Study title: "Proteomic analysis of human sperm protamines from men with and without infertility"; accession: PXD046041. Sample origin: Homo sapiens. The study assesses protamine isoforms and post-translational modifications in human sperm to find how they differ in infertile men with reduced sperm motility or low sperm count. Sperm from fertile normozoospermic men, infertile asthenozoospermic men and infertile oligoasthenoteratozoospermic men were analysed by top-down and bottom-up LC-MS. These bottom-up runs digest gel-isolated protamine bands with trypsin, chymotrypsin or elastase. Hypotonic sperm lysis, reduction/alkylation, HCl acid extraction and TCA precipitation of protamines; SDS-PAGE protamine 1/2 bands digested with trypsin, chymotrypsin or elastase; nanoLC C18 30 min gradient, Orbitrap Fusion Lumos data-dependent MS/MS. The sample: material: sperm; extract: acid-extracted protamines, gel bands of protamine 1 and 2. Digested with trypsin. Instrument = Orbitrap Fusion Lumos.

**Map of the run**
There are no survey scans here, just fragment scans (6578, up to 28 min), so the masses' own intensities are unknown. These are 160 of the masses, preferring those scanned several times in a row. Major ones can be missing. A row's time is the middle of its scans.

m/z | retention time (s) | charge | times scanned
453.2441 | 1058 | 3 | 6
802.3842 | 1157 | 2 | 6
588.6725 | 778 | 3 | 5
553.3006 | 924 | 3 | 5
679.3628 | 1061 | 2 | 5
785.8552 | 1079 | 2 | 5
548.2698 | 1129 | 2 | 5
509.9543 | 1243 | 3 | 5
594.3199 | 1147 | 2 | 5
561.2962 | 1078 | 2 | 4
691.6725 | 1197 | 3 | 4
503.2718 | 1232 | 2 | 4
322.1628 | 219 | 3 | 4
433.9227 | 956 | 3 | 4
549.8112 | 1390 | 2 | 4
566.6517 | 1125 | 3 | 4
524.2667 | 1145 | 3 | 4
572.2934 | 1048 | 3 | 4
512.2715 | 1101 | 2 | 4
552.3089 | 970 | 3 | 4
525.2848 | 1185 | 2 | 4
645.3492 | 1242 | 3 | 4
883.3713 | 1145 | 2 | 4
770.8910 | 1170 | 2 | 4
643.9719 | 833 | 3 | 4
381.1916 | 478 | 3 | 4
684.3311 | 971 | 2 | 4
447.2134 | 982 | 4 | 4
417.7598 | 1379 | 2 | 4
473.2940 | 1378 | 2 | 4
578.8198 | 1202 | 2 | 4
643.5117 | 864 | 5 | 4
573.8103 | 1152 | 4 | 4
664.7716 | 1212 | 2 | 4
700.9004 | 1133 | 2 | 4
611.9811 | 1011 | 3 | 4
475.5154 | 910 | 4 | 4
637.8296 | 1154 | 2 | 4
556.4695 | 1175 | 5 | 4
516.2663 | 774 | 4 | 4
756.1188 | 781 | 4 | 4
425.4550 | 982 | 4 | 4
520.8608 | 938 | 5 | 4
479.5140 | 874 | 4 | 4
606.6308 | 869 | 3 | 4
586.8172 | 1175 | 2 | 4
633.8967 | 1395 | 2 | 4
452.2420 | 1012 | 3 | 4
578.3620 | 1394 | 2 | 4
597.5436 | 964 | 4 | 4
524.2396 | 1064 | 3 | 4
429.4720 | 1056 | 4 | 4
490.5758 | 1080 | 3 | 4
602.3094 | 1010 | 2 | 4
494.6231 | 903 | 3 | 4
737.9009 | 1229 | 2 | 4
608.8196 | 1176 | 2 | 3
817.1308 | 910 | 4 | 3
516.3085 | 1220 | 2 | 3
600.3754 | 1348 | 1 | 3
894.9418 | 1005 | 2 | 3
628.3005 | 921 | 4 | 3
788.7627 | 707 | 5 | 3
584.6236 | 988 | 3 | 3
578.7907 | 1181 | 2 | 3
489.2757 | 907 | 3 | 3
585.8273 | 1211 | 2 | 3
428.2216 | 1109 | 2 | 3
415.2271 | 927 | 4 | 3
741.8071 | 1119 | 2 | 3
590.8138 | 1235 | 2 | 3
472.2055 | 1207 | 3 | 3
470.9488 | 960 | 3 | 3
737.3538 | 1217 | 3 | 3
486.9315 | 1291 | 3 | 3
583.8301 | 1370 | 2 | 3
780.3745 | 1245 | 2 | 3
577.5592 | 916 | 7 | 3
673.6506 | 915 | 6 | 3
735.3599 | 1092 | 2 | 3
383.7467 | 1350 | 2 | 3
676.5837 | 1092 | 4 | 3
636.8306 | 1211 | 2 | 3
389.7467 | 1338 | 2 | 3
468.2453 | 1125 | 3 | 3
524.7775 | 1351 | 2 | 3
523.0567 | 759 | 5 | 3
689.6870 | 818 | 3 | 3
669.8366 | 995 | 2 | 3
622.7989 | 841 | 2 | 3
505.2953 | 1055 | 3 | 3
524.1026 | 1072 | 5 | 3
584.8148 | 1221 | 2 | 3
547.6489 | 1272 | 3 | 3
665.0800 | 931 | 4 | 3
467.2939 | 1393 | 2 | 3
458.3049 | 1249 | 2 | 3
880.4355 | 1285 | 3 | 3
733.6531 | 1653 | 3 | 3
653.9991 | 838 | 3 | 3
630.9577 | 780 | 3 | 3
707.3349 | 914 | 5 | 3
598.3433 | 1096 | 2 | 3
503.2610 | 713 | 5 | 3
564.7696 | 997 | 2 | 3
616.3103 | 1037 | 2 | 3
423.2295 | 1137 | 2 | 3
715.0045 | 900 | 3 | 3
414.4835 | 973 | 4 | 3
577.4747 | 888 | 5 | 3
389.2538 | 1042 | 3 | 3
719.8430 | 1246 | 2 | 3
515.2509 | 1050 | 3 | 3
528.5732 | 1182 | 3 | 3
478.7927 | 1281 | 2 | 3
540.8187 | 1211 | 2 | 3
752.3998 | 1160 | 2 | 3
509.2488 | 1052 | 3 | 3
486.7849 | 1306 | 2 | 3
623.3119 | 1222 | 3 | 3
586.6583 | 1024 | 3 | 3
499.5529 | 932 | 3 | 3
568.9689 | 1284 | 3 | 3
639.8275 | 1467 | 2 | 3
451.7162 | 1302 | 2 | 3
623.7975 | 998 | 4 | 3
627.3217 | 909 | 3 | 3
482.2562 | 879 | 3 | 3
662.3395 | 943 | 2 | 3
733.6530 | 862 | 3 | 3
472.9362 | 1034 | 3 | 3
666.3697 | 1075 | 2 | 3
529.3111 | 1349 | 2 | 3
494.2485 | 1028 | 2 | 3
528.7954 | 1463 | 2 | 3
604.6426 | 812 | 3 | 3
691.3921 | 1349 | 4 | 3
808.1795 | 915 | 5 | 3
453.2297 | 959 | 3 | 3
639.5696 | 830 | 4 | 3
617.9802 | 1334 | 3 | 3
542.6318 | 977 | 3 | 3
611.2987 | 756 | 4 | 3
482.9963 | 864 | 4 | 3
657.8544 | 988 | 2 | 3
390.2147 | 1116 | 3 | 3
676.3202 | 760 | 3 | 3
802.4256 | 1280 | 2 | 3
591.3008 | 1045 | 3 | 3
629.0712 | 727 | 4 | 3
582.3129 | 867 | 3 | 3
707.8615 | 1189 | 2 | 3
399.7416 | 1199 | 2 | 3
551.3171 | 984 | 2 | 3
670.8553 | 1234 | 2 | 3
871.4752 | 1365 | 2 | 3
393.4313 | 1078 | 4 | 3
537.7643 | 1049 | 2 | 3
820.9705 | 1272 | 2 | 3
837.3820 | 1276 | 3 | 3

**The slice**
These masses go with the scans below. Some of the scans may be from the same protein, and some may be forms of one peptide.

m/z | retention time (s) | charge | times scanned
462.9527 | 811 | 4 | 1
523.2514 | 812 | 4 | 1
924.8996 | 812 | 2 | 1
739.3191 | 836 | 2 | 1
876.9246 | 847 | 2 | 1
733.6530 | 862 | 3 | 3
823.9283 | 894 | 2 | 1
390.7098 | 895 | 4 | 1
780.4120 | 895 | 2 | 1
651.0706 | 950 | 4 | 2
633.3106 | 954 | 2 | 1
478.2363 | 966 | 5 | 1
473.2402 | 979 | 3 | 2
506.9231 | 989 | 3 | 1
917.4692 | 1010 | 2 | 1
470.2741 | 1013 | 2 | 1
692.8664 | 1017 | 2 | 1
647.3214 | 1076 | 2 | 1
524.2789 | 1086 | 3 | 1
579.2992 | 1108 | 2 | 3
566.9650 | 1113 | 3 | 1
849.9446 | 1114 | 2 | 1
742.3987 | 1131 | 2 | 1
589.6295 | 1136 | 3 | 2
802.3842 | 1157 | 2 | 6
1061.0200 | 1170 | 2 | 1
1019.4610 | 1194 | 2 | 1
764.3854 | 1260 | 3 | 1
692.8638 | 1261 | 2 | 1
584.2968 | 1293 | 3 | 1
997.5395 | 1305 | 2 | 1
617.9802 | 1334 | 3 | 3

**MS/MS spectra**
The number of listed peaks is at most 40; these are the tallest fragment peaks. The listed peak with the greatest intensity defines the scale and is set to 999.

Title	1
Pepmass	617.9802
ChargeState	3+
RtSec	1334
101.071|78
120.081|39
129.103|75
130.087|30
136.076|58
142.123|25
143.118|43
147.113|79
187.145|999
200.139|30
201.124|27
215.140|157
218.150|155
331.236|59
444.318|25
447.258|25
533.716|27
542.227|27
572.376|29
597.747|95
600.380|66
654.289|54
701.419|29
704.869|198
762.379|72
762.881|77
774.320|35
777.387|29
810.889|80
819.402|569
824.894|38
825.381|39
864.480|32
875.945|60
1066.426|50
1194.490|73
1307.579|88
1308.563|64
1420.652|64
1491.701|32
What each peak is: y1 +K (147.113) | y2 +A (218.150) | y3 +I (331.236) | y4 +L (444.318) | y5 +Q (572.376) | y6 +E (701.419) | y7 +Y (864.480) | y11²⁺ (704.869) | y12²⁺ +D (762.379) | y13²⁺ +N (819.402) | y14²⁺ +L (875.945) | b2 +TL (215.140) | y1-H2O (129.103) | y1-NH3 (130.087) | y2-H2O (200.139) | y2-NH3 (201.124) | y13-NH3²⁺ (810.889) | a2 (187.145) | imm. Q (101.071) | imm. Y (136.076) | y12²⁺+i (762.881)
Best match: TLNDMRQEYEQLIAK
Confidence in the match: very strong, 99%
Protein: Keratin, type I cytoskeletal 9 (KRT9, P35527) (or a close relative), a common contaminant

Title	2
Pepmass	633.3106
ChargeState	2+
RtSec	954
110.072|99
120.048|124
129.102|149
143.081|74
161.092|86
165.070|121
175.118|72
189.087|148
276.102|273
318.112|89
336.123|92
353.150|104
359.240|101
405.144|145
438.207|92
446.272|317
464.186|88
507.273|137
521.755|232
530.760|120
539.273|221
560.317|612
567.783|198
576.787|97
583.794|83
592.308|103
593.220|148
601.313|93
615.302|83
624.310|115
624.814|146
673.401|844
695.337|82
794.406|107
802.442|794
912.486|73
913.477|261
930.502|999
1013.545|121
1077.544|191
What each peak is: y3 +RLA (359.240) | y4 +S (446.272) | y5 +N (560.317) | y6 +L (673.401) | y7 +E (802.442) | y8 +Q (930.502) | y9 +M(ox) (1077.544) | y9²⁺ (539.273) | b2 +ST (189.087) | b3 +M(ox) (336.123) | b4 +Q (464.186) | b5 +E (593.220) | y8-H2O (912.486) | y8-NH3 (913.477) | y9-CH4SO (1013.545) | y9-CH4SO²⁺ (507.273) | y9-NH3²⁺ (530.760) | b3-H2O (318.112) | a2 (161.092) | precursor-CH4SO²⁺ (601.313) | precursor-H2O²⁺ (624.310) | M(ox)Q internal (276.102) | M(ox)QE internal (405.144) | precursor-H2O²⁺+i (624.814)
Best match: STM(ox)QELNSRLA
Confidence in the match: very strong, 99%
Protein: Keratin, type I cytoskeletal 9 (KRT9, P35527) (or a close relative), a common contaminant

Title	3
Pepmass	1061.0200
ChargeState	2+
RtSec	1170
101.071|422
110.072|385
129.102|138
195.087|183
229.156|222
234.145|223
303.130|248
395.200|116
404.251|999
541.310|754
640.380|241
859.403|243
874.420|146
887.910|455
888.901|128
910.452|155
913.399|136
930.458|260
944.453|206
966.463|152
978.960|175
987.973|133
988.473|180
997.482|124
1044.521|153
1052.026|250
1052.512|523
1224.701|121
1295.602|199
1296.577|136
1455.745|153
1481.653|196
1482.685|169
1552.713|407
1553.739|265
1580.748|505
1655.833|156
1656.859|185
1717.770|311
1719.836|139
What each peak is: y2 +SK (234.145) | y4 +GL (404.251) | y5 +H (541.310) | y6 +V (640.380) | y10 (1224.701) | y14 (1655.833) | b3 +SSQ (303.130) | b11 (1295.602) | b12 +W (1481.653) | b13 +V (1580.748) | b14 +H (1717.770) | b14²⁺ (859.403) | b15²⁺ +G (887.910) | b16²⁺ +L (944.453) | b17²⁺ +S (987.973) | y1-H2O (129.102) | b17-H2O²⁺ (978.960) | precursor-H2O²⁺ (1052.026) | precursor-NH3²⁺ (1052.512) | HG internal (195.087) | imm. Q (101.071) | imm. H (110.072) | b17²⁺+i (988.473)
Best match: SSQYSNTEERLWVHGLSK
Confidence in the match: very strong, 99%
Protein: Semenogelin-1 (SEMG1, P04279)

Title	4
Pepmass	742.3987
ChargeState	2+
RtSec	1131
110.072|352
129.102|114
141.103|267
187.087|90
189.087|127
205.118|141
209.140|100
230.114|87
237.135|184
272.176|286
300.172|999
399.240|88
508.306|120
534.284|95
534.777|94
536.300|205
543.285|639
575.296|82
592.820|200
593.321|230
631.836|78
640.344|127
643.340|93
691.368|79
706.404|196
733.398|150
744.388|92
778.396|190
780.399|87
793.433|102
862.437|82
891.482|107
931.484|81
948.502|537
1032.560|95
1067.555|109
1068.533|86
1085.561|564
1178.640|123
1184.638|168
What each peak is: y2 +SV (205.118) | y6 (691.368) | y7 +S (778.396) | y8 +L (891.482) | y9 +G (948.502) | y10 +H (1085.561) | y10²⁺ (543.285) | y11 +V (1184.638) | y11²⁺ (592.820) | b2 +LW (300.172) | b3 +V (399.240) | b4 +H (536.300) | b5 +G (593.321) | b6 +L (706.404) | b7 +S (793.433) | b10 +KEQ (1178.640) | b11²⁺ +T (640.344) | y10-H2O (1067.555) | y10-NH3 (1068.533) | y10-H2O²⁺ (534.284) | b9-H2O (1032.560) | b11-NH3²⁺ (631.836) | a2 (272.176) | a4 (508.306) | precursor-H2O²⁺ (733.398) | TS internal (189.087) | VH-CO internal (209.140) | QT internal (230.114) | VH internal (237.135) | imm. H (110.072)
Best match: LWVHGLSKEQTSV
Confidence in the match: very strong, 99%
Protein: Semenogelin-1 (SEMG1, P04279)

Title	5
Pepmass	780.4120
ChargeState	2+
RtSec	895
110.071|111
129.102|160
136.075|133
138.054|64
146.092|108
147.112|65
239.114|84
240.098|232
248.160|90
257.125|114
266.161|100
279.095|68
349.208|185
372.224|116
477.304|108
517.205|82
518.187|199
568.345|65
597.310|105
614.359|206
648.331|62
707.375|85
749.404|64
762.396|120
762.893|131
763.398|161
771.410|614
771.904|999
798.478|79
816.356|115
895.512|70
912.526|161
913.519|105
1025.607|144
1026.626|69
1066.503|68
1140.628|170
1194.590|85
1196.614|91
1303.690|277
What each peak is: y1 +K (147.112) | y2 +T (248.160) | y3 +T (349.208) | y4 +K (477.304) | y5 +H (614.359) | y7 +AL (798.478) | y8 +N (912.526) | y9 +L (1025.607) | y10 +D (1140.628) | y11 +Y (1303.690) | b2 +QQ (257.125) | y1-H2O (129.102) | y8-NH3 (895.512) | y12-H2O²⁺ (707.375) | b2-H2O (239.114) | b2-NH3 (240.098) | b4-H2O (517.205) | b4-NH3 (518.187) | b7-NH3 (816.356) | b9-NH3 (1066.503) | b10-NH3 (1194.590) | b10-H2O²⁺ (597.310) | b11-NH3²⁺ (648.331) | precursor-H2O²⁺ (771.410) | precursor-NH3²⁺ (771.904) | HK internal (266.161) | YD internal (279.095) | imm. H (110.071) | imm. Y (136.075)
Best match: QQYDLNALHKTTK
Confidence in the match: very strong, 99%
Protein: Semenogelin-1 (SEMG1, P04279)

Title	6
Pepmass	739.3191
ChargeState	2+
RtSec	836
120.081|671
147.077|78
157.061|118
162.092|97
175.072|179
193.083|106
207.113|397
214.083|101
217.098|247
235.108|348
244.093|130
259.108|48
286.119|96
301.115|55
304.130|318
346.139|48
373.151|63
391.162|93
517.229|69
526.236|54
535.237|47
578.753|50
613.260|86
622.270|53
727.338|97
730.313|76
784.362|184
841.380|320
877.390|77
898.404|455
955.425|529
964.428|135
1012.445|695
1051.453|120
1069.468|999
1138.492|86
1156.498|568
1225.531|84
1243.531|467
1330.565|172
What each peak is: y2 +SS (193.083) | y7 (727.338) | y8 +G (784.362) | y9 +G (841.380) | y10 +G (898.404) | y11 +G (955.425) | y12 +G (1012.445) | y13 +G (1069.468) | y13²⁺ (535.237) | y14 +S (1156.498) | y14²⁺ (578.753) | y15 +S (1243.531) | y15²⁺ (622.270) | y16 +S (1330.565) | b2 +FS (235.108) | b12 (964.428) | y2-H2O (175.072) | y13-H2O (1051.453) | y13-H2O²⁺ (526.236) | y14-H2O (1138.492) | y15-H2O (1225.531) | y15-H2O²⁺ (613.260) | b2-H2O (217.098) | b3-H2O (304.130) | b4-H2O (391.162) | a2 (207.113) | precursor-H2O²⁺ (730.313) | imm. F (120.081)
Best match: FSSSGGGGGGGRFSSSS
Confidence in the match: very strong, 99%
Protein: Keratin, type I cytoskeletal 9 (KRT9, P35527) (or a close relative), a common contaminant

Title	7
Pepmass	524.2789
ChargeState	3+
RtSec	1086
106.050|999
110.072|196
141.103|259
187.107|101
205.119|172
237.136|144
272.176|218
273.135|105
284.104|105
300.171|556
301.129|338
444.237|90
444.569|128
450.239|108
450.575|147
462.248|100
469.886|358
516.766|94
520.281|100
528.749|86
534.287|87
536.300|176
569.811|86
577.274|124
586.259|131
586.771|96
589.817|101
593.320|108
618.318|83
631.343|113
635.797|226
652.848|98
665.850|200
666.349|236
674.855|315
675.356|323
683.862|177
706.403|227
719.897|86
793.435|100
Relative to scan 4, the neutral mass is about 87.03 Da heavier. Recurring here: scan 4's b2, b4, b5, b6 and b7. Moved by the same mass, divided by the ion's charge: scan 4's b11²⁺ to 683.862 (b12²⁺ here).
What each peak is: y1 +S (106.050) | y2 +V (205.119) | b2 +LW (300.171) | b4 +VH (536.300) | b5 +G (593.320) | b6 +L (706.403) | b7 +S (793.435) | b10²⁺ +KEQ (589.817) | b12²⁺ +TS (683.862) | y2-H2O (187.107) | b11-H2O²⁺ (631.343) | b12-H2O²⁺ (674.855) | b12-NH3²⁺ (675.356) | a2 (272.176) | VH internal (237.136) | imm. H (110.072)
Best match: LWVHGLSKEQTSVS
Confidence in the match: very strong, 99%
Protein: Semenogelin-1 (SEMG1, P04279)

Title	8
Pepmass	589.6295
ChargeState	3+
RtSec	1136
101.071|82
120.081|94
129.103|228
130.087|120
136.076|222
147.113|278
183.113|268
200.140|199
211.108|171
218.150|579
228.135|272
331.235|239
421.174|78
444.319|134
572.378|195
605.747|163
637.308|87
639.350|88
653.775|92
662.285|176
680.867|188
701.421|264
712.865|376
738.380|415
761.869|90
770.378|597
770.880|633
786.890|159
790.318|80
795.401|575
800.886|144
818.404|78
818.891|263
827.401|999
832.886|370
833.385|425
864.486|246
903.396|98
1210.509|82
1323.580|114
Compared with scan 1, the neutral mass is about 85.05 Da lighter. The peaks in common include scan 1's y1, y2, y3, y4, y5, y6 and y7.
What each peak is: y1 +K (147.113) | y2 +A (218.150) | y3 +I (331.235) | y4 +L (444.319) | y5 +Q (572.378) | y6 +E (701.421) | y7 +Y (864.486) | y10²⁺ +RQE (639.350) | y11²⁺ +M(ox) (712.865) | y12²⁺ +D (770.378) | y13²⁺ +N (827.401) | b2 +LN (228.135) | b7 (903.396) | b10²⁺ +YEQ (662.285) | y1-H2O (129.103) | y1-NH3 (130.087) | y11-CH4SO²⁺ (680.867) | y12-CH4SO²⁺ (738.380) | y12-NH3²⁺ (761.869) | y13-CH4SO²⁺ (795.401) | y13-NH3²⁺ (818.891) | b2-NH3 (211.108) | b10-NH3²⁺ (653.775) | a2 (200.140) | QEY internal (421.174) | imm. Q (101.071) | imm. Y (136.076) | y12²⁺+i (770.880)
Best match: LNDM(ox)RQEYEQLIAK
Confidence in the match: very strong, 99%
Protein: Keratin, type I cytoskeletal 9 (KRT9, P35527) (or a close relative), a common contaminant

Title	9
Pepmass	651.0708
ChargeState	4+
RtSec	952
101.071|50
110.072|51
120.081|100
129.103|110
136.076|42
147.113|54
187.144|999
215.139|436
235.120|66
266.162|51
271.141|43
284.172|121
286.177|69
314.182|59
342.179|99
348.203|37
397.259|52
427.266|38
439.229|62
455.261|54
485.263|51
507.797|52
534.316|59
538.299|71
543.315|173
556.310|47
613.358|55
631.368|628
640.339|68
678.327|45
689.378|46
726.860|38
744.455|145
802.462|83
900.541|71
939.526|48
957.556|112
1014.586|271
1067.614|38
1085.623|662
What each peak is: y1 +K (147.113) | y12²⁺ (678.327) | y13²⁺ +P (726.860) | b6 (640.339) | y1-H2O (129.103) | y3-H2O (314.182) | imm. Q (101.071) | imm. H (110.072) | imm. F (120.081) | imm. Y (136.076)
Best match: GRLPSEFSQFPHGQKGQ(deam)HYSGQK
Confidence in the match: very weak, 20%
Other contenders: GRLPSEFSQFPHGQ(deam)KGQHYSGQK (very weak, 20%); GRLPSEFSQFPHGQKGQHYSGQ(deam)K (very weak, 15%); other (weak, 45%)
Too few site-determining ions to place the modification firmly.
Protein: Semenogelin-1 (SEMG1, P04279), if the peptide is right

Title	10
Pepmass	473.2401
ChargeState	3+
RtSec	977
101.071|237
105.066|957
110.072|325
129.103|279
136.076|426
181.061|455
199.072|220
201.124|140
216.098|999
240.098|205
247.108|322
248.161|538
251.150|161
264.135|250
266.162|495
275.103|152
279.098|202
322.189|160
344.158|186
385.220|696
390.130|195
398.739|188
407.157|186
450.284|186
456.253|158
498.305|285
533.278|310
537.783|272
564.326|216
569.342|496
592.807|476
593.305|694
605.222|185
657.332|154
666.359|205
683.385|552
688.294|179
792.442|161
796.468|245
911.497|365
What each peak is: y2 +KT (248.161) | y3 +H (385.220) | y4 +L (498.305) | y5 +A (569.342) | y6 +N (683.385) | y7 +L (796.468) | y7²⁺ (398.739) | y8 +D (911.497) | y8²⁺ (456.253) | y9²⁺ +Y (537.783) | b2 +SQ (216.098) | b3 +Q (344.158) | y6-NH3 (666.359) | y10-H2O²⁺ (592.807) | y10-NH3²⁺ (593.305) | y11-NH3²⁺ (657.332) | b2-NH3 (199.072) | b5-NH3 (605.222) | LH internal (251.150) | HK internal (266.162) | YD internal (279.098) | ALH internal (322.189) | QYD internal (407.157) | ALHK internal (450.284) | imm. Q (101.071) | imm. H (110.072) | imm. Y (136.076)
Best match: SQQYDLNALHKT
Confidence in the match: very strong, 99%
Protein: Semenogelin-1 (SEMG1, P04279)

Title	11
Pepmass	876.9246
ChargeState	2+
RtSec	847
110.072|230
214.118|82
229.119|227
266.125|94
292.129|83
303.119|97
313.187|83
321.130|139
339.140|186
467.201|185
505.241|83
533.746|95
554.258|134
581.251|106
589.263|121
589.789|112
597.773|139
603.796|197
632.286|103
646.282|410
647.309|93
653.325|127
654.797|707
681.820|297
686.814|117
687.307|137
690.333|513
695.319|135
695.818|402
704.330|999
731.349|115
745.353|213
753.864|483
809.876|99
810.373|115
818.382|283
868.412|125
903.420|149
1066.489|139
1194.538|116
What each peak is: b3 +NSH (339.140) | b4 +Q (467.201) | b5 +N (581.251) | b8 +KGH (903.420) | b9 +Y (1066.489) | b9²⁺ (533.746) | b10 +Q (1194.538) | b10²⁺ (597.773) | b11²⁺ +N (654.797) | b12²⁺ +V (704.330) | b13²⁺ +V (753.864) | b14²⁺ +E (818.382) | y2-H2O (229.119) | b3-H2O (321.130) | b10-NH3²⁺ (589.263) | b11-NH3²⁺ (646.282) | b12-H2O²⁺ (695.319) | b12-NH3²⁺ (695.818) | b13-NH3²⁺ (745.353) | b14-NH3²⁺ (809.876) | precursor-NH3²⁺ (868.412) | NV internal (214.118) | HQ internal (266.125) | YQ internal (292.129) | NVV internal (313.187) | YQNV internal (505.241) | imm. H (110.072) | b14-NH3²⁺+i (810.373)
Best match: NSHQNKGHYQNVVEV
Confidence in the match: very strong, 99%
Protein: Semenogelin-1 (SEMG1, P04279)

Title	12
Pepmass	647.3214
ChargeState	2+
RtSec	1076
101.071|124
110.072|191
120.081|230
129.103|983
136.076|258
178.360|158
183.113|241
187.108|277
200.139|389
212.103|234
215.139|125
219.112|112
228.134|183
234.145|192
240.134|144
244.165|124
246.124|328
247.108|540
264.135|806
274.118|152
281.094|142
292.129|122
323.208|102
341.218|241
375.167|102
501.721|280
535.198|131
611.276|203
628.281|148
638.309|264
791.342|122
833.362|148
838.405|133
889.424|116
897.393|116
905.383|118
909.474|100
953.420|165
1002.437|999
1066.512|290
What each peak is: y2 +KS (234.145) | y5 +TM(ox)E (611.276) | y7 +NL (838.405) | y8 +D (953.420) | y9 +L (1066.512) | b2 +QV (228.134) | b3 +L (341.218) | y8-CH4SO (889.424) | b3-H2O (323.208) | a1 (101.071) | a2 (200.139) | precursor-H2O²⁺ (638.309)
Best match: QVLDNLTM(ox)EKS
Confidence in the match: very strong, 99%
Protein: Keratin, type I cytoskeletal 9 (KRT9, P35527) (or a close relative), a common contaminant

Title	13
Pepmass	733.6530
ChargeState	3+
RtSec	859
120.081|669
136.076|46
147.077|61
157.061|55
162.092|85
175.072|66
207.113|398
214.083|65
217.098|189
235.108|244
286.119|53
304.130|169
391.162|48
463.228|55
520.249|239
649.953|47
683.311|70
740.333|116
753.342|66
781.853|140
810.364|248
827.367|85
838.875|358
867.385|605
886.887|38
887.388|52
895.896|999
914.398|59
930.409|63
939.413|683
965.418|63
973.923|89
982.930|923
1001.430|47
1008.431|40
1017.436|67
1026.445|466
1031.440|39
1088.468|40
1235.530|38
Compared with scan 6, the neutral mass is about 721.31 Da heavier. The peaks in common include that scan's b2. Shifted by that mass, divided by the ion's charge: scan 6's y2 to 914.398 (y10 here), y13²⁺ to 895.896 (y21²⁺ here), y14²⁺ to 939.413 (y22²⁺ here), y15²⁺ to 982.930 (y23²⁺ here).
What each peak is: y5 (463.228) | y6 +G (520.249) | y7 +Y (683.311) | y8 +G (740.333) | y9 +S (827.367) | y10 +S (914.398) | y11 +S (1001.430) | y12 +S (1088.468) | y13 +F (1235.530) | y16²⁺ +GGR (753.342) | y17²⁺ +G (781.853) | y18²⁺ +G (810.364) | y19²⁺ +G (838.875) | y20²⁺ +G (867.385) | y21²⁺ +G (895.896) | y22²⁺ +S (939.413) | y23²⁺ +S (982.930) | y24²⁺ +S (1026.445) | b2 +FS (235.108) | y21-H2O²⁺ (886.887) | y21-NH3²⁺ (887.388) | y22-H2O²⁺ (930.409) | y23-H2O²⁺ (973.923) | y24-H2O²⁺ (1017.436) | b2-H2O (217.098) | b3-H2O (304.130) | b4-H2O (391.162) | a2 (207.113) | SS-CO internal (147.077) | SS-H2O internal (157.061) | SS internal (175.072) | imm. F (120.081) | imm. Y (136.076)
Best match: FSSSGGGGGGGRFSSSSGYGGGSSR
Confidence in the match: very strong, 99%
Protein: Keratin, type I cytoskeletal 9 (KRT9, P35527) (or a close relative), a common contaminant

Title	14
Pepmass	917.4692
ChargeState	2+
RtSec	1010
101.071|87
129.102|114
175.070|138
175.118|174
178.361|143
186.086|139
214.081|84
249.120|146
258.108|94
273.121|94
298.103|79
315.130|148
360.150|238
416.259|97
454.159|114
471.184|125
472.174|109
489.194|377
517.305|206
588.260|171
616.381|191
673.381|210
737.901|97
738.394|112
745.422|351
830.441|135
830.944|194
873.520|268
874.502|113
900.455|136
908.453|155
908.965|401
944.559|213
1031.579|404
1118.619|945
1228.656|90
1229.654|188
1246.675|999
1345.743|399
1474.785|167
What each peak is: y1 +R (175.118) | y3 +QL (416.259) | y4 +T (517.305) | y5 +V (616.381) | y6 +E (745.422) | y7 +K (873.520) | y8 +A (944.559) | y9 +S (1031.579) | y10 +S (1118.619) | y11 +Q (1246.675) | y12 +V (1345.743) | y12²⁺ (673.381) | y13 +E (1474.785) | y13²⁺ (737.901) | y15²⁺ +GQ (830.441) | b2 +SS (175.070) | b4 +GQ (360.150) | b5 +E (489.194) | b6 +V (588.260) | y11-H2O (1228.656) | y11-NH3 (1229.654) | b3-H2O (214.081) | b5-H2O (471.184) | b5-NH3 (472.174) | precursor-H2O²⁺ (908.453) | precursor-NH3²⁺ (908.965) | GQ internal (186.086) | QE internal (258.108) | SGQ internal (273.121) | GQE internal (315.130) | imm. Q (101.071) | y15²⁺+i (830.944)
Best match: SSGQEVQSSAKEVTQLR
Confidence in the match: very strong, 99%
Protein: Keratin, type I cytoskeletal 9 (KRT9, P35527) (or a close relative), a common contaminant

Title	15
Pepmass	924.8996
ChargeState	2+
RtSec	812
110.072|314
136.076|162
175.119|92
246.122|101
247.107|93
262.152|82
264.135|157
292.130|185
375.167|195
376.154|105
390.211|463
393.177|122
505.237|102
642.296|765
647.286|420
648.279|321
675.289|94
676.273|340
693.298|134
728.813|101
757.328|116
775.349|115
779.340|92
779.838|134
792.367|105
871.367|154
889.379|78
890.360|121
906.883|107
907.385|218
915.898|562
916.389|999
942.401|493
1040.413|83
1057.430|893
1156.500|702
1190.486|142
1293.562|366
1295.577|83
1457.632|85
What each peak is: y1 +R (175.119) | y2 +S (262.152) | y3 +Q (390.211) | y4 +D (505.237) | y5 +H (642.296) | y6 +D (757.328) | y7 +N (871.367) | y8 +A (942.401) | y9 +D (1057.430) | y10 +V (1156.500) | y11 +H (1293.562) | y11²⁺ (647.286) | y12²⁺ +Y (728.813) | y13²⁺ +T (779.340) | b2 +QY (292.130) | b3 +T (393.177) | b5 +YH (693.298) | b6 +V (792.367) | b7 +D (907.385) | y9-NH3 (1040.413) | b3-H2O (375.167) | b3-NH3 (376.154) | b5-H2O (675.289) | b5-NH3 (676.273) | b6-NH3 (775.349) | b7-H2O (889.379) | b7-NH3 (890.360) | b10-NH3 (1190.486) | a2 (264.135) | precursor-H2O²⁺ (915.898) | precursor-NH3²⁺ (916.389) | imm. H (110.072) | imm. Y (136.076) | y13²⁺+i (779.838)
Best match: QYTYHVDANDHDQSR
Confidence in the match: very strong, 99%
Protein: Semenogelin-1 (SEMG1, P04279)

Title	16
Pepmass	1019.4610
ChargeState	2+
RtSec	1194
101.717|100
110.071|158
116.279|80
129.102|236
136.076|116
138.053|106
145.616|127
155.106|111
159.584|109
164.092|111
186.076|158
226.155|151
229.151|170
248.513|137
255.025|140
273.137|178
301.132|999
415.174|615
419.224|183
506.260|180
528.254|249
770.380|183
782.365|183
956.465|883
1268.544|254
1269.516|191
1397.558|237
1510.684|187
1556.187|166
What each peak is: y5 (419.224) | y6 +S (506.260) | y8 +FE (782.365) | y13 (1268.544) | y14 +E (1397.558) | y15 +L (1510.684) | b2 +YH (301.132) | b3 +N (415.174) | b4 +L (528.254) | b6 +LE (770.380) | y1-H2O (129.102) | a2 (273.137) | imm. H (110.071) | imm. Y (136.076)
Best match: YHNLLEGGQEDFESSGAGK
Confidence in the match: strong, 90%
Protein: Keratin, type I cytoskeletal 9 (KRT9, P35527) (or a close relative), a common contaminant

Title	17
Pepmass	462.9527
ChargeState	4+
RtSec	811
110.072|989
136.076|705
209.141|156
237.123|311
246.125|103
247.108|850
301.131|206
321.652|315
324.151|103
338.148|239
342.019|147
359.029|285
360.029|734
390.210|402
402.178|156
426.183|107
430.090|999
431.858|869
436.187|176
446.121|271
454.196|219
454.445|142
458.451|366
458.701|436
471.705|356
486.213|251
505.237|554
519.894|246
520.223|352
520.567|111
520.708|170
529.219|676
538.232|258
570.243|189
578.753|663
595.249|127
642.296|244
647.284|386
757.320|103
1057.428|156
Same neutral mass as scan 15, at another charge and at about the same time. Recurring here: that scan's y3, y4, y5, y6, y9 and y11²⁺.
What each peak is: y3 +QSR (390.210) | y4 +D (505.237) | y5 +H (642.296) | y5²⁺ (321.652) | y6 +D (757.320) | y7²⁺ +N (436.187) | y8²⁺ +A (471.705) | y9 +D (1057.428) | y9²⁺ (529.219) | y10²⁺ +V (578.753) | y11²⁺ +H (647.284) | y11³⁺ (431.858) | y12³⁺ +Y (486.213) | y13³⁺ +T (519.894) | y9-NH3²⁺ (520.708) | y10-NH3²⁺ (570.243) | b4-H2O (538.232) | b5-H2O²⁺ (338.148) | b10-H2O²⁺ (595.249) | precursor-H2O⁴⁺ (458.451) | precursor-NH3⁴⁺ (458.701) | YH internal (301.131) | TYH internal (402.178) | imm. H (110.072) | imm. Y (136.076)
Best match: QYTYHVDANDHDQSR
Confidence in the match: very strong, 99%
Protein: Semenogelin-1 (SEMG1, P04279)

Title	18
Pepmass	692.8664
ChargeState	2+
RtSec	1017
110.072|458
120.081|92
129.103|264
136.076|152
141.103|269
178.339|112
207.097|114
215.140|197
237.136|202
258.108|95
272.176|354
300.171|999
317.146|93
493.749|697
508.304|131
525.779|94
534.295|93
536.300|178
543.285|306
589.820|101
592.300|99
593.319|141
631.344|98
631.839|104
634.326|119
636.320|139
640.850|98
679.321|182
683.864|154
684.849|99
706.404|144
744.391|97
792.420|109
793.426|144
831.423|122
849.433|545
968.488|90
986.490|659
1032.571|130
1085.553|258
Compared with scan 4, this peptide measures about 99.06 Da lighter. Shared peaks include that scan's b2, b4, b5, b6 and b7. Shifted by that mass: scan 4's y6 to 592.300 (y5 here), y7 to 679.321 (y6 here), y8 to 792.420 (y7 here), y9 to 849.433 (y8 here), y10 to 986.490 (y9 here).
What each peak is: y2 +TS (207.097) | y5 +KEQ (592.300) | y6 +S (679.321) | y7 +L (792.420) | y8 +G (849.433) | y9 +H (986.490) | y9²⁺ (493.749) | y10 +V (1085.553) | y10²⁺ (543.285) | y11²⁺ +W (636.320) | b2 +LW (300.171) | b4 +VH (536.300) | b5 +G (593.319) | b6 +L (706.404) | b7 +S (793.426) | b10²⁺ +KEQ (589.820) | y3-H2O (317.146) | y8-H2O (831.423) | y9-H2O (968.488) | b9-H2O (1032.571) | b11-H2O²⁺ (631.344) | b11-NH3²⁺ (631.839) | a2 (272.176) | a4 (508.304) | precursor-H2O²⁺ (683.864) | VH internal (237.136) | EQ internal (258.108) | imm. H (110.072)
Best match: LWVHGLSKEQTS
Confidence in the match: very strong, 99%
Protein: Semenogelin-1 (SEMG1, P04279)

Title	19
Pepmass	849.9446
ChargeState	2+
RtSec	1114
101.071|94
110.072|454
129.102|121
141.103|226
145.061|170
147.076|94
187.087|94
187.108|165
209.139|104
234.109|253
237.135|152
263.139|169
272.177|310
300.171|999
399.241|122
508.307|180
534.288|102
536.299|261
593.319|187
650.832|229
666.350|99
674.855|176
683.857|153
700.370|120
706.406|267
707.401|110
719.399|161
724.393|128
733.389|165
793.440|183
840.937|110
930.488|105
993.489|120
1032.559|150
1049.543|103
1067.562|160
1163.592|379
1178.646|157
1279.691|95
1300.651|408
Relative to scan 7, the neutral mass is about 128.06 Da heavier. The peaks in common include scan 7's b2, b4, b5, b6, b7 and b12²⁺. Moved by the same mass: that scan's y1 to 234.109 (y3 here).
What each peak is: y2 +GA (147.076) | y3 +S (234.109) | y10 (993.489) | y12 +GL (1163.592) | y13 +H (1300.651) | y13²⁺ (650.832) | y14²⁺ +V (700.370) | b2 +LW (300.171) | b3 +V (399.241) | b4 +H (536.299) | b5 +G (593.319) | b6 +L (706.406) | b7 +S (793.440) | b10 +KEQ (1178.646) | b11 +T (1279.691) | b12²⁺ +S (683.857) | b13²⁺ +V (733.389) | b9-H2O (1032.559) | b12-H2O²⁺ (674.855) | b13-H2O²⁺ (724.393) | a2 (272.177) | a4 (508.307) | precursor-H2O²⁺ (840.937) | SG internal (145.061) | SV internal (187.108) | VH-CO internal (209.139) | VH internal (237.135) | imm. Q (101.071) | imm. H (110.072)
Best match: LWVHGLSKEQTSVSGA
Confidence in the match: very strong, 99%
Protein: Semenogelin-1 (SEMG1, P04279)

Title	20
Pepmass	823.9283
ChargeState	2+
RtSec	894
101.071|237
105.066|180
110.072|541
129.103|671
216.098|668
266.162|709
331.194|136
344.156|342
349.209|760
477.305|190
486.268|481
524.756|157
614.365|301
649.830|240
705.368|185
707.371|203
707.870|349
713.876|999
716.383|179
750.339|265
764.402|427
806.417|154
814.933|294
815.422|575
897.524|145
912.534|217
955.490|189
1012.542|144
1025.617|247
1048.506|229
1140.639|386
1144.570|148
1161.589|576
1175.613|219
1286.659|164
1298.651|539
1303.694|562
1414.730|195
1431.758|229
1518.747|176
Compared with scan 5, this peptide measures about 87.03 Da heavier. Recurring here: scan 5's y3, y4, y5, y8, y9, y10 and y11. Shifted by that mass: scan 5's b2 to 344.156 (b3 here).
What each peak is: y3 +TTK (349.209) | y4 +K (477.305) | y5 +H (614.365) | y8 +NAL (912.534) | y9 +L (1025.617) | y10 +D (1140.639) | y11 +Y (1303.694) | y12 +Q (1431.758) | y12²⁺ (716.383) | b2 +SQ (216.098) | b3 +Q (344.156) | b11 (1298.651) | b11²⁺ (649.830) | y1-H2O (129.103) | y3-H2O (331.194) | y11-NH3 (1286.659) | y12-NH3 (1414.730) | y12-H2O²⁺ (707.371) | y12-NH3²⁺ (707.870) | precursor-H2O²⁺ (814.933) | precursor-NH3²⁺ (815.422) | HK internal (266.162) | imm. Q (101.071) | imm. H (110.072)
Best match: SQQYDLNALHKTTK
Confidence in the match: very strong, 99%
Protein: Semenogelin-1 (SEMG1, P04279)

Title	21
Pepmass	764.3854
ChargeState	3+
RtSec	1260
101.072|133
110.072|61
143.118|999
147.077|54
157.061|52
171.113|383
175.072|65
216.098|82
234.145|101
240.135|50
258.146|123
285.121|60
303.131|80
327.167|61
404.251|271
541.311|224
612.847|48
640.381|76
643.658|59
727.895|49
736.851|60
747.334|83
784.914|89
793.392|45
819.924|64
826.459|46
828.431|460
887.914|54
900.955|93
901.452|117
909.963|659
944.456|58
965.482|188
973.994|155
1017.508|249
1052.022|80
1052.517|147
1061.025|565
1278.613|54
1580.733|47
Relative to scan 3, this peptide measures about 170.11 Da heavier. The peaks in common include scan 3's y2, y4, y5 and y6. Shifted by that mass, divided by the ion's charge: that scan's b14²⁺ to 944.456 (b16²⁺ here).
What each peak is: y2 +SK (234.145) | y4 +GL (404.251) | y5 +H (541.311) | y6 +V (640.381) | y7 +W (826.459) | y10²⁺ +ERL (612.847) | y12²⁺ +TE (727.895) | y13²⁺ +N (784.914) | y14²⁺ +S (828.431) | y15²⁺ +Y (909.963) | y16²⁺ +Q (973.994) | y17²⁺ +S (1017.508) | y18²⁺ +S (1061.025) | b2 +GI (171.113) | b3 +S (258.146) | b16²⁺ (944.456) | y14-NH3²⁺ (819.924) | y15-H2O²⁺ (900.955) | y15-NH3²⁺ (901.452) | y16-NH3²⁺ (965.482) | y18-H2O²⁺ (1052.022) | y18-NH3²⁺ (1052.517) | b3-H2O (240.135) | b4-H2O (327.167) | a2 (143.118) | SS-CO internal (147.077) | SS-H2O internal (157.061) | SS internal (175.072) | SQ internal (216.098) | SSQ-H2O internal (285.121) | SSQ internal (303.131) | imm. Q (101.072) | imm. H (110.072)
Best match: GISSQYSNTEERLWVHGLSK
Confidence in the match: very strong, 99%
Protein: Semenogelin-1 (SEMG1, P04279)

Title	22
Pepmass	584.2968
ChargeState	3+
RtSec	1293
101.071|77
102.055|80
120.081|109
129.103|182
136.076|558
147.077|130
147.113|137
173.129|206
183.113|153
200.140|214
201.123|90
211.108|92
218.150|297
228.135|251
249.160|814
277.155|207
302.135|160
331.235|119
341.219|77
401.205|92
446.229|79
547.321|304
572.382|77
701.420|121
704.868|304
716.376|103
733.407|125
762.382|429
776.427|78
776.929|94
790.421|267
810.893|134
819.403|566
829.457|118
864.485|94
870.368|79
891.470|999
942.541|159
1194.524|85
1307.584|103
Compared with scan 8, this peptide measures about 16.00 Da lighter. Recurring here: that scan's b2, y1, y2, y3, y5, y6 and y7. Shifted by that mass, divided by the ion's charge: that scan's y11²⁺ to 704.868, y12²⁺ to 762.382, y13²⁺ to 819.403.
What each peak is: y1 +K (147.113) | y2 +A (218.150) | y3 +I (331.235) | y5 +QL (572.382) | y6 +E (701.420) | y7 +Y (864.485) | y11²⁺ (704.868) | y12²⁺ +D (762.382) | y13²⁺ +N (819.403) | b2 +LN (228.135) | y1-H2O (129.103) | y2-NH3 (201.123) | y13-NH3²⁺ (810.893) | b2-NH3 (211.108) | a2 (200.140) | imm. Q (101.071) | imm. E (102.055) | imm. Y (136.076)
Best match: LNDMRQEYEQLIAK
Confidence in the match: very strong, 99%
Protein: Keratin, type I cytoskeletal 9 (KRT9, P35527) (or a close relative), a common contaminant

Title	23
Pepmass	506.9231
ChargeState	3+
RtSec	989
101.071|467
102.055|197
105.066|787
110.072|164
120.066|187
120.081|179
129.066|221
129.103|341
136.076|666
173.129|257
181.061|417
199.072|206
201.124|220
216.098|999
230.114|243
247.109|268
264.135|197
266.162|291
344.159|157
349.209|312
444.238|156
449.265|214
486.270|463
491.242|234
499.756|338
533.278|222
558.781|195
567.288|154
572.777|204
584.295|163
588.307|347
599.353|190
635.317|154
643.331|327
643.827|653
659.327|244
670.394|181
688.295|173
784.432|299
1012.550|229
Relative to scan 10, the neutral mass is about 101.05 Da heavier. Recurring here: scan 10's b2 and b3. Shifted by that mass: scan 10's y2 to 349.209 (y3 here), y3 to 486.270 (y4 here), y4 to 599.353 (y5 here), y5 to 670.394 (y6 here), y6 to 784.432 (y7 here).
What each peak is: y1 +T (120.066) | y3 +KT (349.209) | y4 +H (486.270) | y5 +L (599.353) | y6 +A (670.394) | y7 +N (784.432) | y8²⁺ +L (449.265) | y9 +D (1012.550) | y10²⁺ +Y (588.307) | b2 +SQ (216.098) | b3 +Q (344.159) | y1-H2O (102.055) | y11-H2O²⁺ (643.331) | y11-NH3²⁺ (643.827) | b2-NH3 (199.072) | HK internal (266.162) | imm. Q (101.071) | imm. H (110.072) | imm. Y (136.076)
Best match: SQQYDLNALHKTT
Confidence in the match: very strong, 99%
Protein: Semenogelin-1 (SEMG1, P04279)

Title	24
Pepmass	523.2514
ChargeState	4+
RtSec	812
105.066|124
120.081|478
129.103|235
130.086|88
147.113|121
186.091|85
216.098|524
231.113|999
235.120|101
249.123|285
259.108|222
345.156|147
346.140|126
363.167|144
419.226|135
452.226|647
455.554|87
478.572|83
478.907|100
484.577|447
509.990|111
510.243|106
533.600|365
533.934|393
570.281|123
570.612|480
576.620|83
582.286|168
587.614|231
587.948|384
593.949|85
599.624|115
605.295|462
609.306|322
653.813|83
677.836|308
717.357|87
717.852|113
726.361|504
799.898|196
What each peak is: y1 +K (147.113) | y4 +SGQ (419.226) | y5 +Y (582.286) | y11²⁺ (609.306) | y12²⁺ +H (677.836) | y12³⁺ (452.226) | y13²⁺ +P (726.361) | y13³⁺ (484.577) | y14²⁺ +F (799.898) | y14³⁺ (533.600) | y16³⁺ +SQ (605.295) | y1-H2O (129.103) | y1-NH3 (130.086) | y13-H2O²⁺ (717.357) | y13-NH3²⁺ (717.852) | b2-H2O (259.108) | b3-H2O (346.140) | a2 (249.123) | SQ internal (216.098) | PH internal (235.120) | FSQ-H2O internal (345.156) | FSQ internal (363.167) | QFPH internal (510.243) | imm. F (120.081) | y14³⁺+i (533.934)
Best match: EFSQFPHGQKGQHYSGQK
Confidence in the match: strong, 90%
Protein: Semenogelin-1 (SEMG1, P04279)

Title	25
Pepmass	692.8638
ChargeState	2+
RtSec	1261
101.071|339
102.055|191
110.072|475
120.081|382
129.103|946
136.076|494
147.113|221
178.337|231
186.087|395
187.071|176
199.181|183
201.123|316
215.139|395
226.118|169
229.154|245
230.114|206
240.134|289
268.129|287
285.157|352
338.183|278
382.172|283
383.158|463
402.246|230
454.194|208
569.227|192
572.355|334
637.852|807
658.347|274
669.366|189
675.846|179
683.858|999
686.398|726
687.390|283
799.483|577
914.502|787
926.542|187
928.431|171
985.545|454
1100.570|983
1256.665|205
What each peak is: y3 +RQV (402.246) | y5 +GL (572.355) | y6 +N (686.398) | y7 +I (799.483) | y8 +D (914.502) | y9 +A (985.545) | y10 +D (1100.570) | y12 +GV (1256.665) | b2 +QG (186.087) | b3 +V (285.157) | y6-NH3 (669.366) | b3-NH3 (268.129) | b4-H2O (382.172) | b4-NH3 (383.158) | b5-NH3 (454.194) | b6-NH3 (569.227) | a1 (101.071) | precursor-H2O²⁺ (683.858) | DA internal (187.071)
Best match: QGVDADINGLRQV
Confidence in the match: very strong, 99%
Protein: Keratin, type I cytoskeletal 9 (KRT9, P35527) (or a close relative), a common contaminant

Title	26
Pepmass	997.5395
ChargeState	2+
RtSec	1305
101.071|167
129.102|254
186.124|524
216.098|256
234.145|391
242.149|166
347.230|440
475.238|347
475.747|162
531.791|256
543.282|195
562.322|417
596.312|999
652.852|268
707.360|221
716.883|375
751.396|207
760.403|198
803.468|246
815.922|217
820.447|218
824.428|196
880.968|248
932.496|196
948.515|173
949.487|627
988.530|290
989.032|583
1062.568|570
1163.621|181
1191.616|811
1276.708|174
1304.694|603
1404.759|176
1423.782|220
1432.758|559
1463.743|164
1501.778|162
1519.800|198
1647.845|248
What each peak is: y2 +SK (234.145) | y3 +L (347.230) | y5 +SQ (562.322) | y7 +LQ (803.468) | y8 +E (932.496) | b6 (707.360) | b7 +L (820.447) | b8 +E (949.487) | b9 +I (1062.568) | b9²⁺ (531.791) | b10 +E (1191.616) | b10²⁺ (596.312) | b11 +L (1304.694) | b11²⁺ (652.852) | b12 +Q (1432.758) | b12²⁺ (716.883) | b13 +S (1519.800) | b13²⁺ (760.403) | b14 +Q (1647.845) | b14²⁺ (824.428) | b15²⁺ +L (880.968) | y1-H2O (129.102) | b13-H2O (1501.778) | b13-H2O²⁺ (751.396) | b14-NH3²⁺ (815.922) | a10 (1163.621) | a11 (1276.708) | a12 (1404.759) | precursor-H2O²⁺ (988.530) | precursor-NH3²⁺ (989.032) | QS internal (216.098) | LQ internal (242.149) | imm. Q (101.071)
Best match: RHGVQELEIELQSQLSK
Confidence in the match: very strong, 99%
Protein: Keratin, type I cytoskeletal 9 (KRT9, P35527) (or a close relative), a common contaminant

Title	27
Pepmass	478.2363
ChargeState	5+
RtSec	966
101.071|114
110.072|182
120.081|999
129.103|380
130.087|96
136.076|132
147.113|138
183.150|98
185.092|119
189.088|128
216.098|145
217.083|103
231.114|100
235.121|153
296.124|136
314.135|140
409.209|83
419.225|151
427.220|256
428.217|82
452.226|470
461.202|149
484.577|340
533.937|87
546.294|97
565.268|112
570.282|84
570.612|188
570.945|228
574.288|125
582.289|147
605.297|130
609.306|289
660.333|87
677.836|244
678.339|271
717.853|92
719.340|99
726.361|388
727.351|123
Compared with scan 24, the neutral mass is about 297.17 Da heavier. Recurring here: scan 24's y4, y5, y11²⁺, y12²⁺, y12³⁺, y13²⁺, y13³⁺ and y16³⁺.
What each peak is: y1 +K (147.113) | y4 +SGQ (419.225) | y5 +Y (582.289) | y11²⁺ (609.306) | y12²⁺ +H (677.836) | y12³⁺ (452.226) | y13²⁺ +P (726.361) | y13³⁺ (484.577) | y16³⁺ +SQF (605.297) | b4 (427.220) | b5 +F (574.288) | y1-H2O (129.103) | y1-NH3 (130.087) | y5-NH3 (565.268) | y13-NH3²⁺ (717.853) | b4-H2O (409.209) | a2 (183.150) | a5 (546.294) | PS internal (185.092) | SE-CO internal (189.088) | SQ internal (216.098) | SE internal (217.083) | PH internal (235.121) | PSE-H2O internal (296.124) | PSE internal (314.135) | PSEF internal (461.202) | imm. Q (101.071) | imm. H (110.072) | imm. F (120.081) | imm. Y (136.076) | y12²⁺+i (678.339)
Best match: LPSEFSQFPHGQKGQHYSGQK
Confidence in the match: strong, 90%
Protein: Semenogelin-1 (SEMG1, P04279)

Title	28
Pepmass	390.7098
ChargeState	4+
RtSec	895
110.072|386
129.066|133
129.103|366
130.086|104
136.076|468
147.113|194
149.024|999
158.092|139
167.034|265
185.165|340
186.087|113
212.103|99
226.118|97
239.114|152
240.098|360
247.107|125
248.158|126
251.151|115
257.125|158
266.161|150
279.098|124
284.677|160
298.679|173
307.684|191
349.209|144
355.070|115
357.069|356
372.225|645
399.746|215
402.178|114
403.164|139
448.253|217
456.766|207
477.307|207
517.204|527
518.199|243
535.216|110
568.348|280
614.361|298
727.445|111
The same neutral mass as scan 5, in a different charge state and at about the same time. Shared peaks include that scan's b2, y1, y2, y3, y4 and y5.
What each peak is: y1 +K (147.113) | y2 +T (248.158) | y3 +T (349.209) | y4 +K (477.307) | y5 +H (614.361) | y5²⁺ (307.684) | y6 +L (727.445) | y7²⁺ +A (399.746) | y8²⁺ +N (456.766) | b2 +QQ (257.125) | b4 +YD (535.216) | y1-H2O (129.103) | y1-NH3 (130.086) | y5-H2O²⁺ (298.679) | y8-NH3²⁺ (448.253) | b2-H2O (239.114) | b2-NH3 (240.098) | b3-H2O (402.178) | b3-NH3 (403.164) | b4-H2O (517.204) | NA-CO internal (158.092) | NA internal (186.087) | LH internal (251.151) | HK internal (266.161) | YD internal (279.098) | imm. H (110.072) | imm. Y (136.076)
Best match: QQYDLNALHKTTK
Confidence in the match: very strong, 99%
Protein: Semenogelin-1 (SEMG1, P04279)

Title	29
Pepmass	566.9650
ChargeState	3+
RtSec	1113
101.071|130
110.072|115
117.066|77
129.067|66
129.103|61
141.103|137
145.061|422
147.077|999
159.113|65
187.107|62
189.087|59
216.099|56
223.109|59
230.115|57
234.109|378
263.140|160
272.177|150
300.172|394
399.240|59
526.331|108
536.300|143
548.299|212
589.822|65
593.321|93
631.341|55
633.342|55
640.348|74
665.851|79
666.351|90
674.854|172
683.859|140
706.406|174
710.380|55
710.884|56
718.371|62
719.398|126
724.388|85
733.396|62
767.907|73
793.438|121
Same neutral mass as scan 19, in a different charge state and at about the same time. Shared peaks include that scan's b4, b5, b6, b7, b12²⁺, b13²⁺, y2 and y3.
What each peak is: y2 +GA (147.077) | y3 +S (234.109) | b2 +LW (300.172) | b3 +V (399.240) | b4 +H (536.300) | b5 +G (593.321) | b6 +L (706.406) | b7 +S (793.438) | b10²⁺ +KEQ (589.822) | b11²⁺ +T (640.348) | b12²⁺ +S (683.859) | b13²⁺ +V (733.396) | y2-H2O (129.067) | y3-H2O (216.099) | b11-H2O²⁺ (631.341) | b12-H2O²⁺ (674.854) | b13-H2O²⁺ (724.388) | b14-H2O²⁺ (767.907) | a2 (272.177) | SG-CO internal (117.066) | SG internal (145.061) | SV-CO internal (159.113) | SV internal (187.107) | TS internal (189.087) | QT internal (230.115) | imm. Q (101.071) | imm. H (110.072)
Best match: LWVHGLSKEQTSVSGA
Confidence in the match: very strong, 99%
Protein: Semenogelin-1 (SEMG1, P04279)

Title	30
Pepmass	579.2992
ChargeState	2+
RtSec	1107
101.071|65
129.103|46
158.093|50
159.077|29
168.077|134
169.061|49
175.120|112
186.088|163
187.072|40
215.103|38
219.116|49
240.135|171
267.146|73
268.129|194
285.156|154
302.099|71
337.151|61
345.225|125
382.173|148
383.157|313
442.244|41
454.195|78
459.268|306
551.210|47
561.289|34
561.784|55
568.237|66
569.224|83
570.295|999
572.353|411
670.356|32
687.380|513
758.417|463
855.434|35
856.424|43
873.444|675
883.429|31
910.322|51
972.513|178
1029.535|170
Relative to scan 25, the neutral mass is about 227.13 Da lighter. The peaks in common include that scan's b2 and b3. Shifted by that mass: that scan's y3 to 175.120 (y1 here), y5 to 345.225 (y3 here), y6 to 459.268 (y4 here), y7 to 572.353 (y5 here), y8 to 687.380 (y6 here).
What each peak is: y1 +R (175.120) | y3 +GL (345.225) | y4 +N (459.268) | y5 +I (572.353) | y6 +D (687.380) | y7 +A (758.417) | y8 +D (873.444) | y9 +V (972.513) | y10 +G (1029.535) | b2 +QG (186.088) | b3 +V (285.156) | y4-NH3 (442.244) | y6-NH3 (670.356) | y8-H2O (855.434) | y8-NH3 (856.424) | b2-H2O (168.077) | b2-NH3 (169.061) | b3-H2O (267.146) | b3-NH3 (268.129) | b4-H2O (382.173) | b4-NH3 (383.157) | b5-NH3 (454.195) | b6-H2O (568.237) | b6-NH3 (569.224) | a1 (101.071) | a2 (158.093) | precursor-H2O²⁺ (570.295) | DA-CO internal (159.077) | DA internal (187.072) | VD internal (215.103) | DAD internal (302.099)
Best match: QGVDADINGLR
Confidence in the match: very strong, 99%
Protein: Keratin, type I cytoskeletal 9 (KRT9, P35527) (or a close relative), a common contaminant

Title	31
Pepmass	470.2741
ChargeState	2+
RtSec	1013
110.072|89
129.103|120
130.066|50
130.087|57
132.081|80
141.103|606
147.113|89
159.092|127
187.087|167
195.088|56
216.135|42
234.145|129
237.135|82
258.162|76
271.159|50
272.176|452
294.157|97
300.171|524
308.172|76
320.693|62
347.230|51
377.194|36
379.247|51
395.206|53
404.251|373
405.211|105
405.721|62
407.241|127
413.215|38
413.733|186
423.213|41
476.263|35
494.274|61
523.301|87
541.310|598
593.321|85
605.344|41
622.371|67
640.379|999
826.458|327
Against scan 18, this peptide measures about 445.18 Da lighter. The peaks in common include scan 18's b2 and b5. Shifted by that mass, divided by the ion's charge: scan 18's y5 to 147.113 (y1 here), y7 to 347.230 (y3 here), y8 to 404.251 (y4 here), y9 to 541.310 (y5 here), y9²⁺ to 271.159 (y5²⁺ here).
What each peak is: y1 +K (147.113) | y2 +S (234.145) | y3 +L (347.230) | y4 +G (404.251) | y5 +H (541.310) | y5²⁺ (271.159) | y6 +V (640.379) | y6²⁺ (320.693) | y7 +W (826.458) | y7²⁺ (413.733) | b2 +LW (300.171) | b5 +VHG (593.321) | y1-H2O (129.103) | y1-NH3 (130.087) | y2-H2O (216.135) | y5-H2O (523.301) | y6-H2O (622.371) | a2 (272.176) | HG internal (195.088) | VH internal (237.135) | VHG internal (294.157) | HGL internal (308.172) | HGLS internal (395.206) | VHGL internal (407.241) | WVH internal (423.213) | imm. H (110.072) | imm. W (159.092)
Best match: LWVHGLSK
Confidence in the match: very strong, 99%
Protein: Semenogelin-1 (SEMG1, P04279) (or a close relative)

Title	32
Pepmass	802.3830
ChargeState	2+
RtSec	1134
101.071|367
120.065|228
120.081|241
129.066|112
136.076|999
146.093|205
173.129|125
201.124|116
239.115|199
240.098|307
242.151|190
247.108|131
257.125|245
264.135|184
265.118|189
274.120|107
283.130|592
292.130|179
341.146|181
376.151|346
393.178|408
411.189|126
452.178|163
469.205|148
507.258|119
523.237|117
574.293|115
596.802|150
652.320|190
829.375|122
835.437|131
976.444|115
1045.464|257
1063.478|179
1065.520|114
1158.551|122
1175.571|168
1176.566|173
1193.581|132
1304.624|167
What each peak is: y1 +T (120.065) | y2 +Y (283.130) | y3 +Q (411.189) | b2 +QQ (257.125) | b11 (1193.581) | y2-H2O (265.118) | y3-H2O (393.178) | b2-H2O (239.115) | b2-NH3 (240.098) | b3-NH3 (341.146) | b4-H2O (469.205) | b8-NH3 (829.375) | b9-NH3 (976.444) | b10-NH3 (1063.478) | b11-H2O (1175.571) | b11-NH3 (1176.566) | b12-NH3 (1304.624) | b12-H2O²⁺ (652.320) | a1 (101.071) | SI-CO internal (173.129) | SI internal (201.124) | IQ internal (242.151) | QY-CO internal (264.135) | QY internal (292.130) | imm. F (120.081) | imm. Y (136.076)
Best match: QQTESKGSFSIQYT
Confidence in the match: strong, 90%
Protein: Semenogelin-1 (SEMG1, P04279)

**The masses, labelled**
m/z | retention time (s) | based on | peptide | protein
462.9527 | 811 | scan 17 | QYTYHVDANDHDQSR | SEMG1
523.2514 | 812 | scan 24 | EFSQFPHGQKGQHYSGQK | SEMG1
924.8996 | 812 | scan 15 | QYTYHVDANDHDQSR | SEMG1
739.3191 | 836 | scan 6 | FSSSGGGGGGGRFSSSS | KRT9 (or a close relative), a contaminant
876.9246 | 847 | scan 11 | NSHQNKGHYQNVVEV | SEMG1
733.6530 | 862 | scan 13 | FSSSGGGGGGGRFSSSSGYGGGSSR | KRT9 (or a close relative), a contaminant
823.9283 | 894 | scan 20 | SQQYDLNALHKTTK | SEMG1
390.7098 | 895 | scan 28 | QQYDLNALHKTTK | SEMG1
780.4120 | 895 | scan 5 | QQYDLNALHKTTK | SEMG1
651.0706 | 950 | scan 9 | GRLPSEFSQFPHGQKGQ(deam)HYSGQK (only a guess) | SEMG1, if the peptide is right
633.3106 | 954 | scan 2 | STM(ox)QELNSRLA | KRT9 (or a close relative), a contaminant
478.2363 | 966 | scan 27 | LPSEFSQFPHGQKGQHYSGQK | SEMG1
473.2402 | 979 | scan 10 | SQQYDLNALHKT | SEMG1
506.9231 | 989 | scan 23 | SQQYDLNALHKTT | SEMG1
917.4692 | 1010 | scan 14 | SSGQEVQSSAKEVTQLR | KRT9 (or a close relative), a contaminant
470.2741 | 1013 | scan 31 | LWVHGLSK | SEMG1 (or a close relative)
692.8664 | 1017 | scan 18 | LWVHGLSKEQTS | SEMG1
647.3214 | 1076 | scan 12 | QVLDNLTM(ox)EKS | KRT9 (or a close relative), a contaminant
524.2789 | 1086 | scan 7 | LWVHGLSKEQTSVS | SEMG1
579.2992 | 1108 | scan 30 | QGVDADINGLR | KRT9 (or a close relative), a contaminant
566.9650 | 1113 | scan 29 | LWVHGLSKEQTSVSGA | SEMG1
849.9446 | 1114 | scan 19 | LWVHGLSKEQTSVSGA | SEMG1
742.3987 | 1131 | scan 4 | LWVHGLSKEQTSV | SEMG1
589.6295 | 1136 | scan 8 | LNDM(ox)RQEYEQLIAK | KRT9 (or a close relative), a contaminant
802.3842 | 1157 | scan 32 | QQTESKGSFSIQYT | SEMG1
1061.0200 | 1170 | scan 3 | SSQYSNTEERLWVHGLSK | SEMG1
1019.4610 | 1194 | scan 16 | YHNLLEGGQEDFESSGAGK | KRT9 (or a close relative), a contaminant
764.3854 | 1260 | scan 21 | GISSQYSNTEERLWVHGLSK | SEMG1
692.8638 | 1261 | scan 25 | QGVDADINGLRQV | KRT9 (or a close relative), a contaminant
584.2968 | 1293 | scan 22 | LNDMRQEYEQLIAK | KRT9 (or a close relative), a contaminant
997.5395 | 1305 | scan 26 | RHGVQELEIELQSQLSK | KRT9 (or a close relative), a contaminant
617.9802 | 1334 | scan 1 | TLNDMRQEYEQLIAK | KRT9 (or a close relative), a contaminant

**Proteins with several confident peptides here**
- Scans 1, 2, 6, 8, 12, 13, 14, 16, 22, 25, 26 and 30: 11 peptides of Keratin, type I cytoskeletal 9 (KRT9, P35527), a common contaminant. These scans cover residues 35-59, 155-165, 251-272, 322-336, 358-390 and 454-472 of its 623 residues.
- Scans 3, 4, 5, 7, 10, 11, 15, 17, 18, 19, 20, 21, 23, 24, 27, 28, 29, 31 and 32: 16 peptides of Semenogelin-1 (SEMG1, P04279). These scans cover residues 32-52, 55-80, 82-95, 154-181 and 212-226 of its 462 residues. 1 of the peptides could also come from a close relative. Scan 9 may belong here too.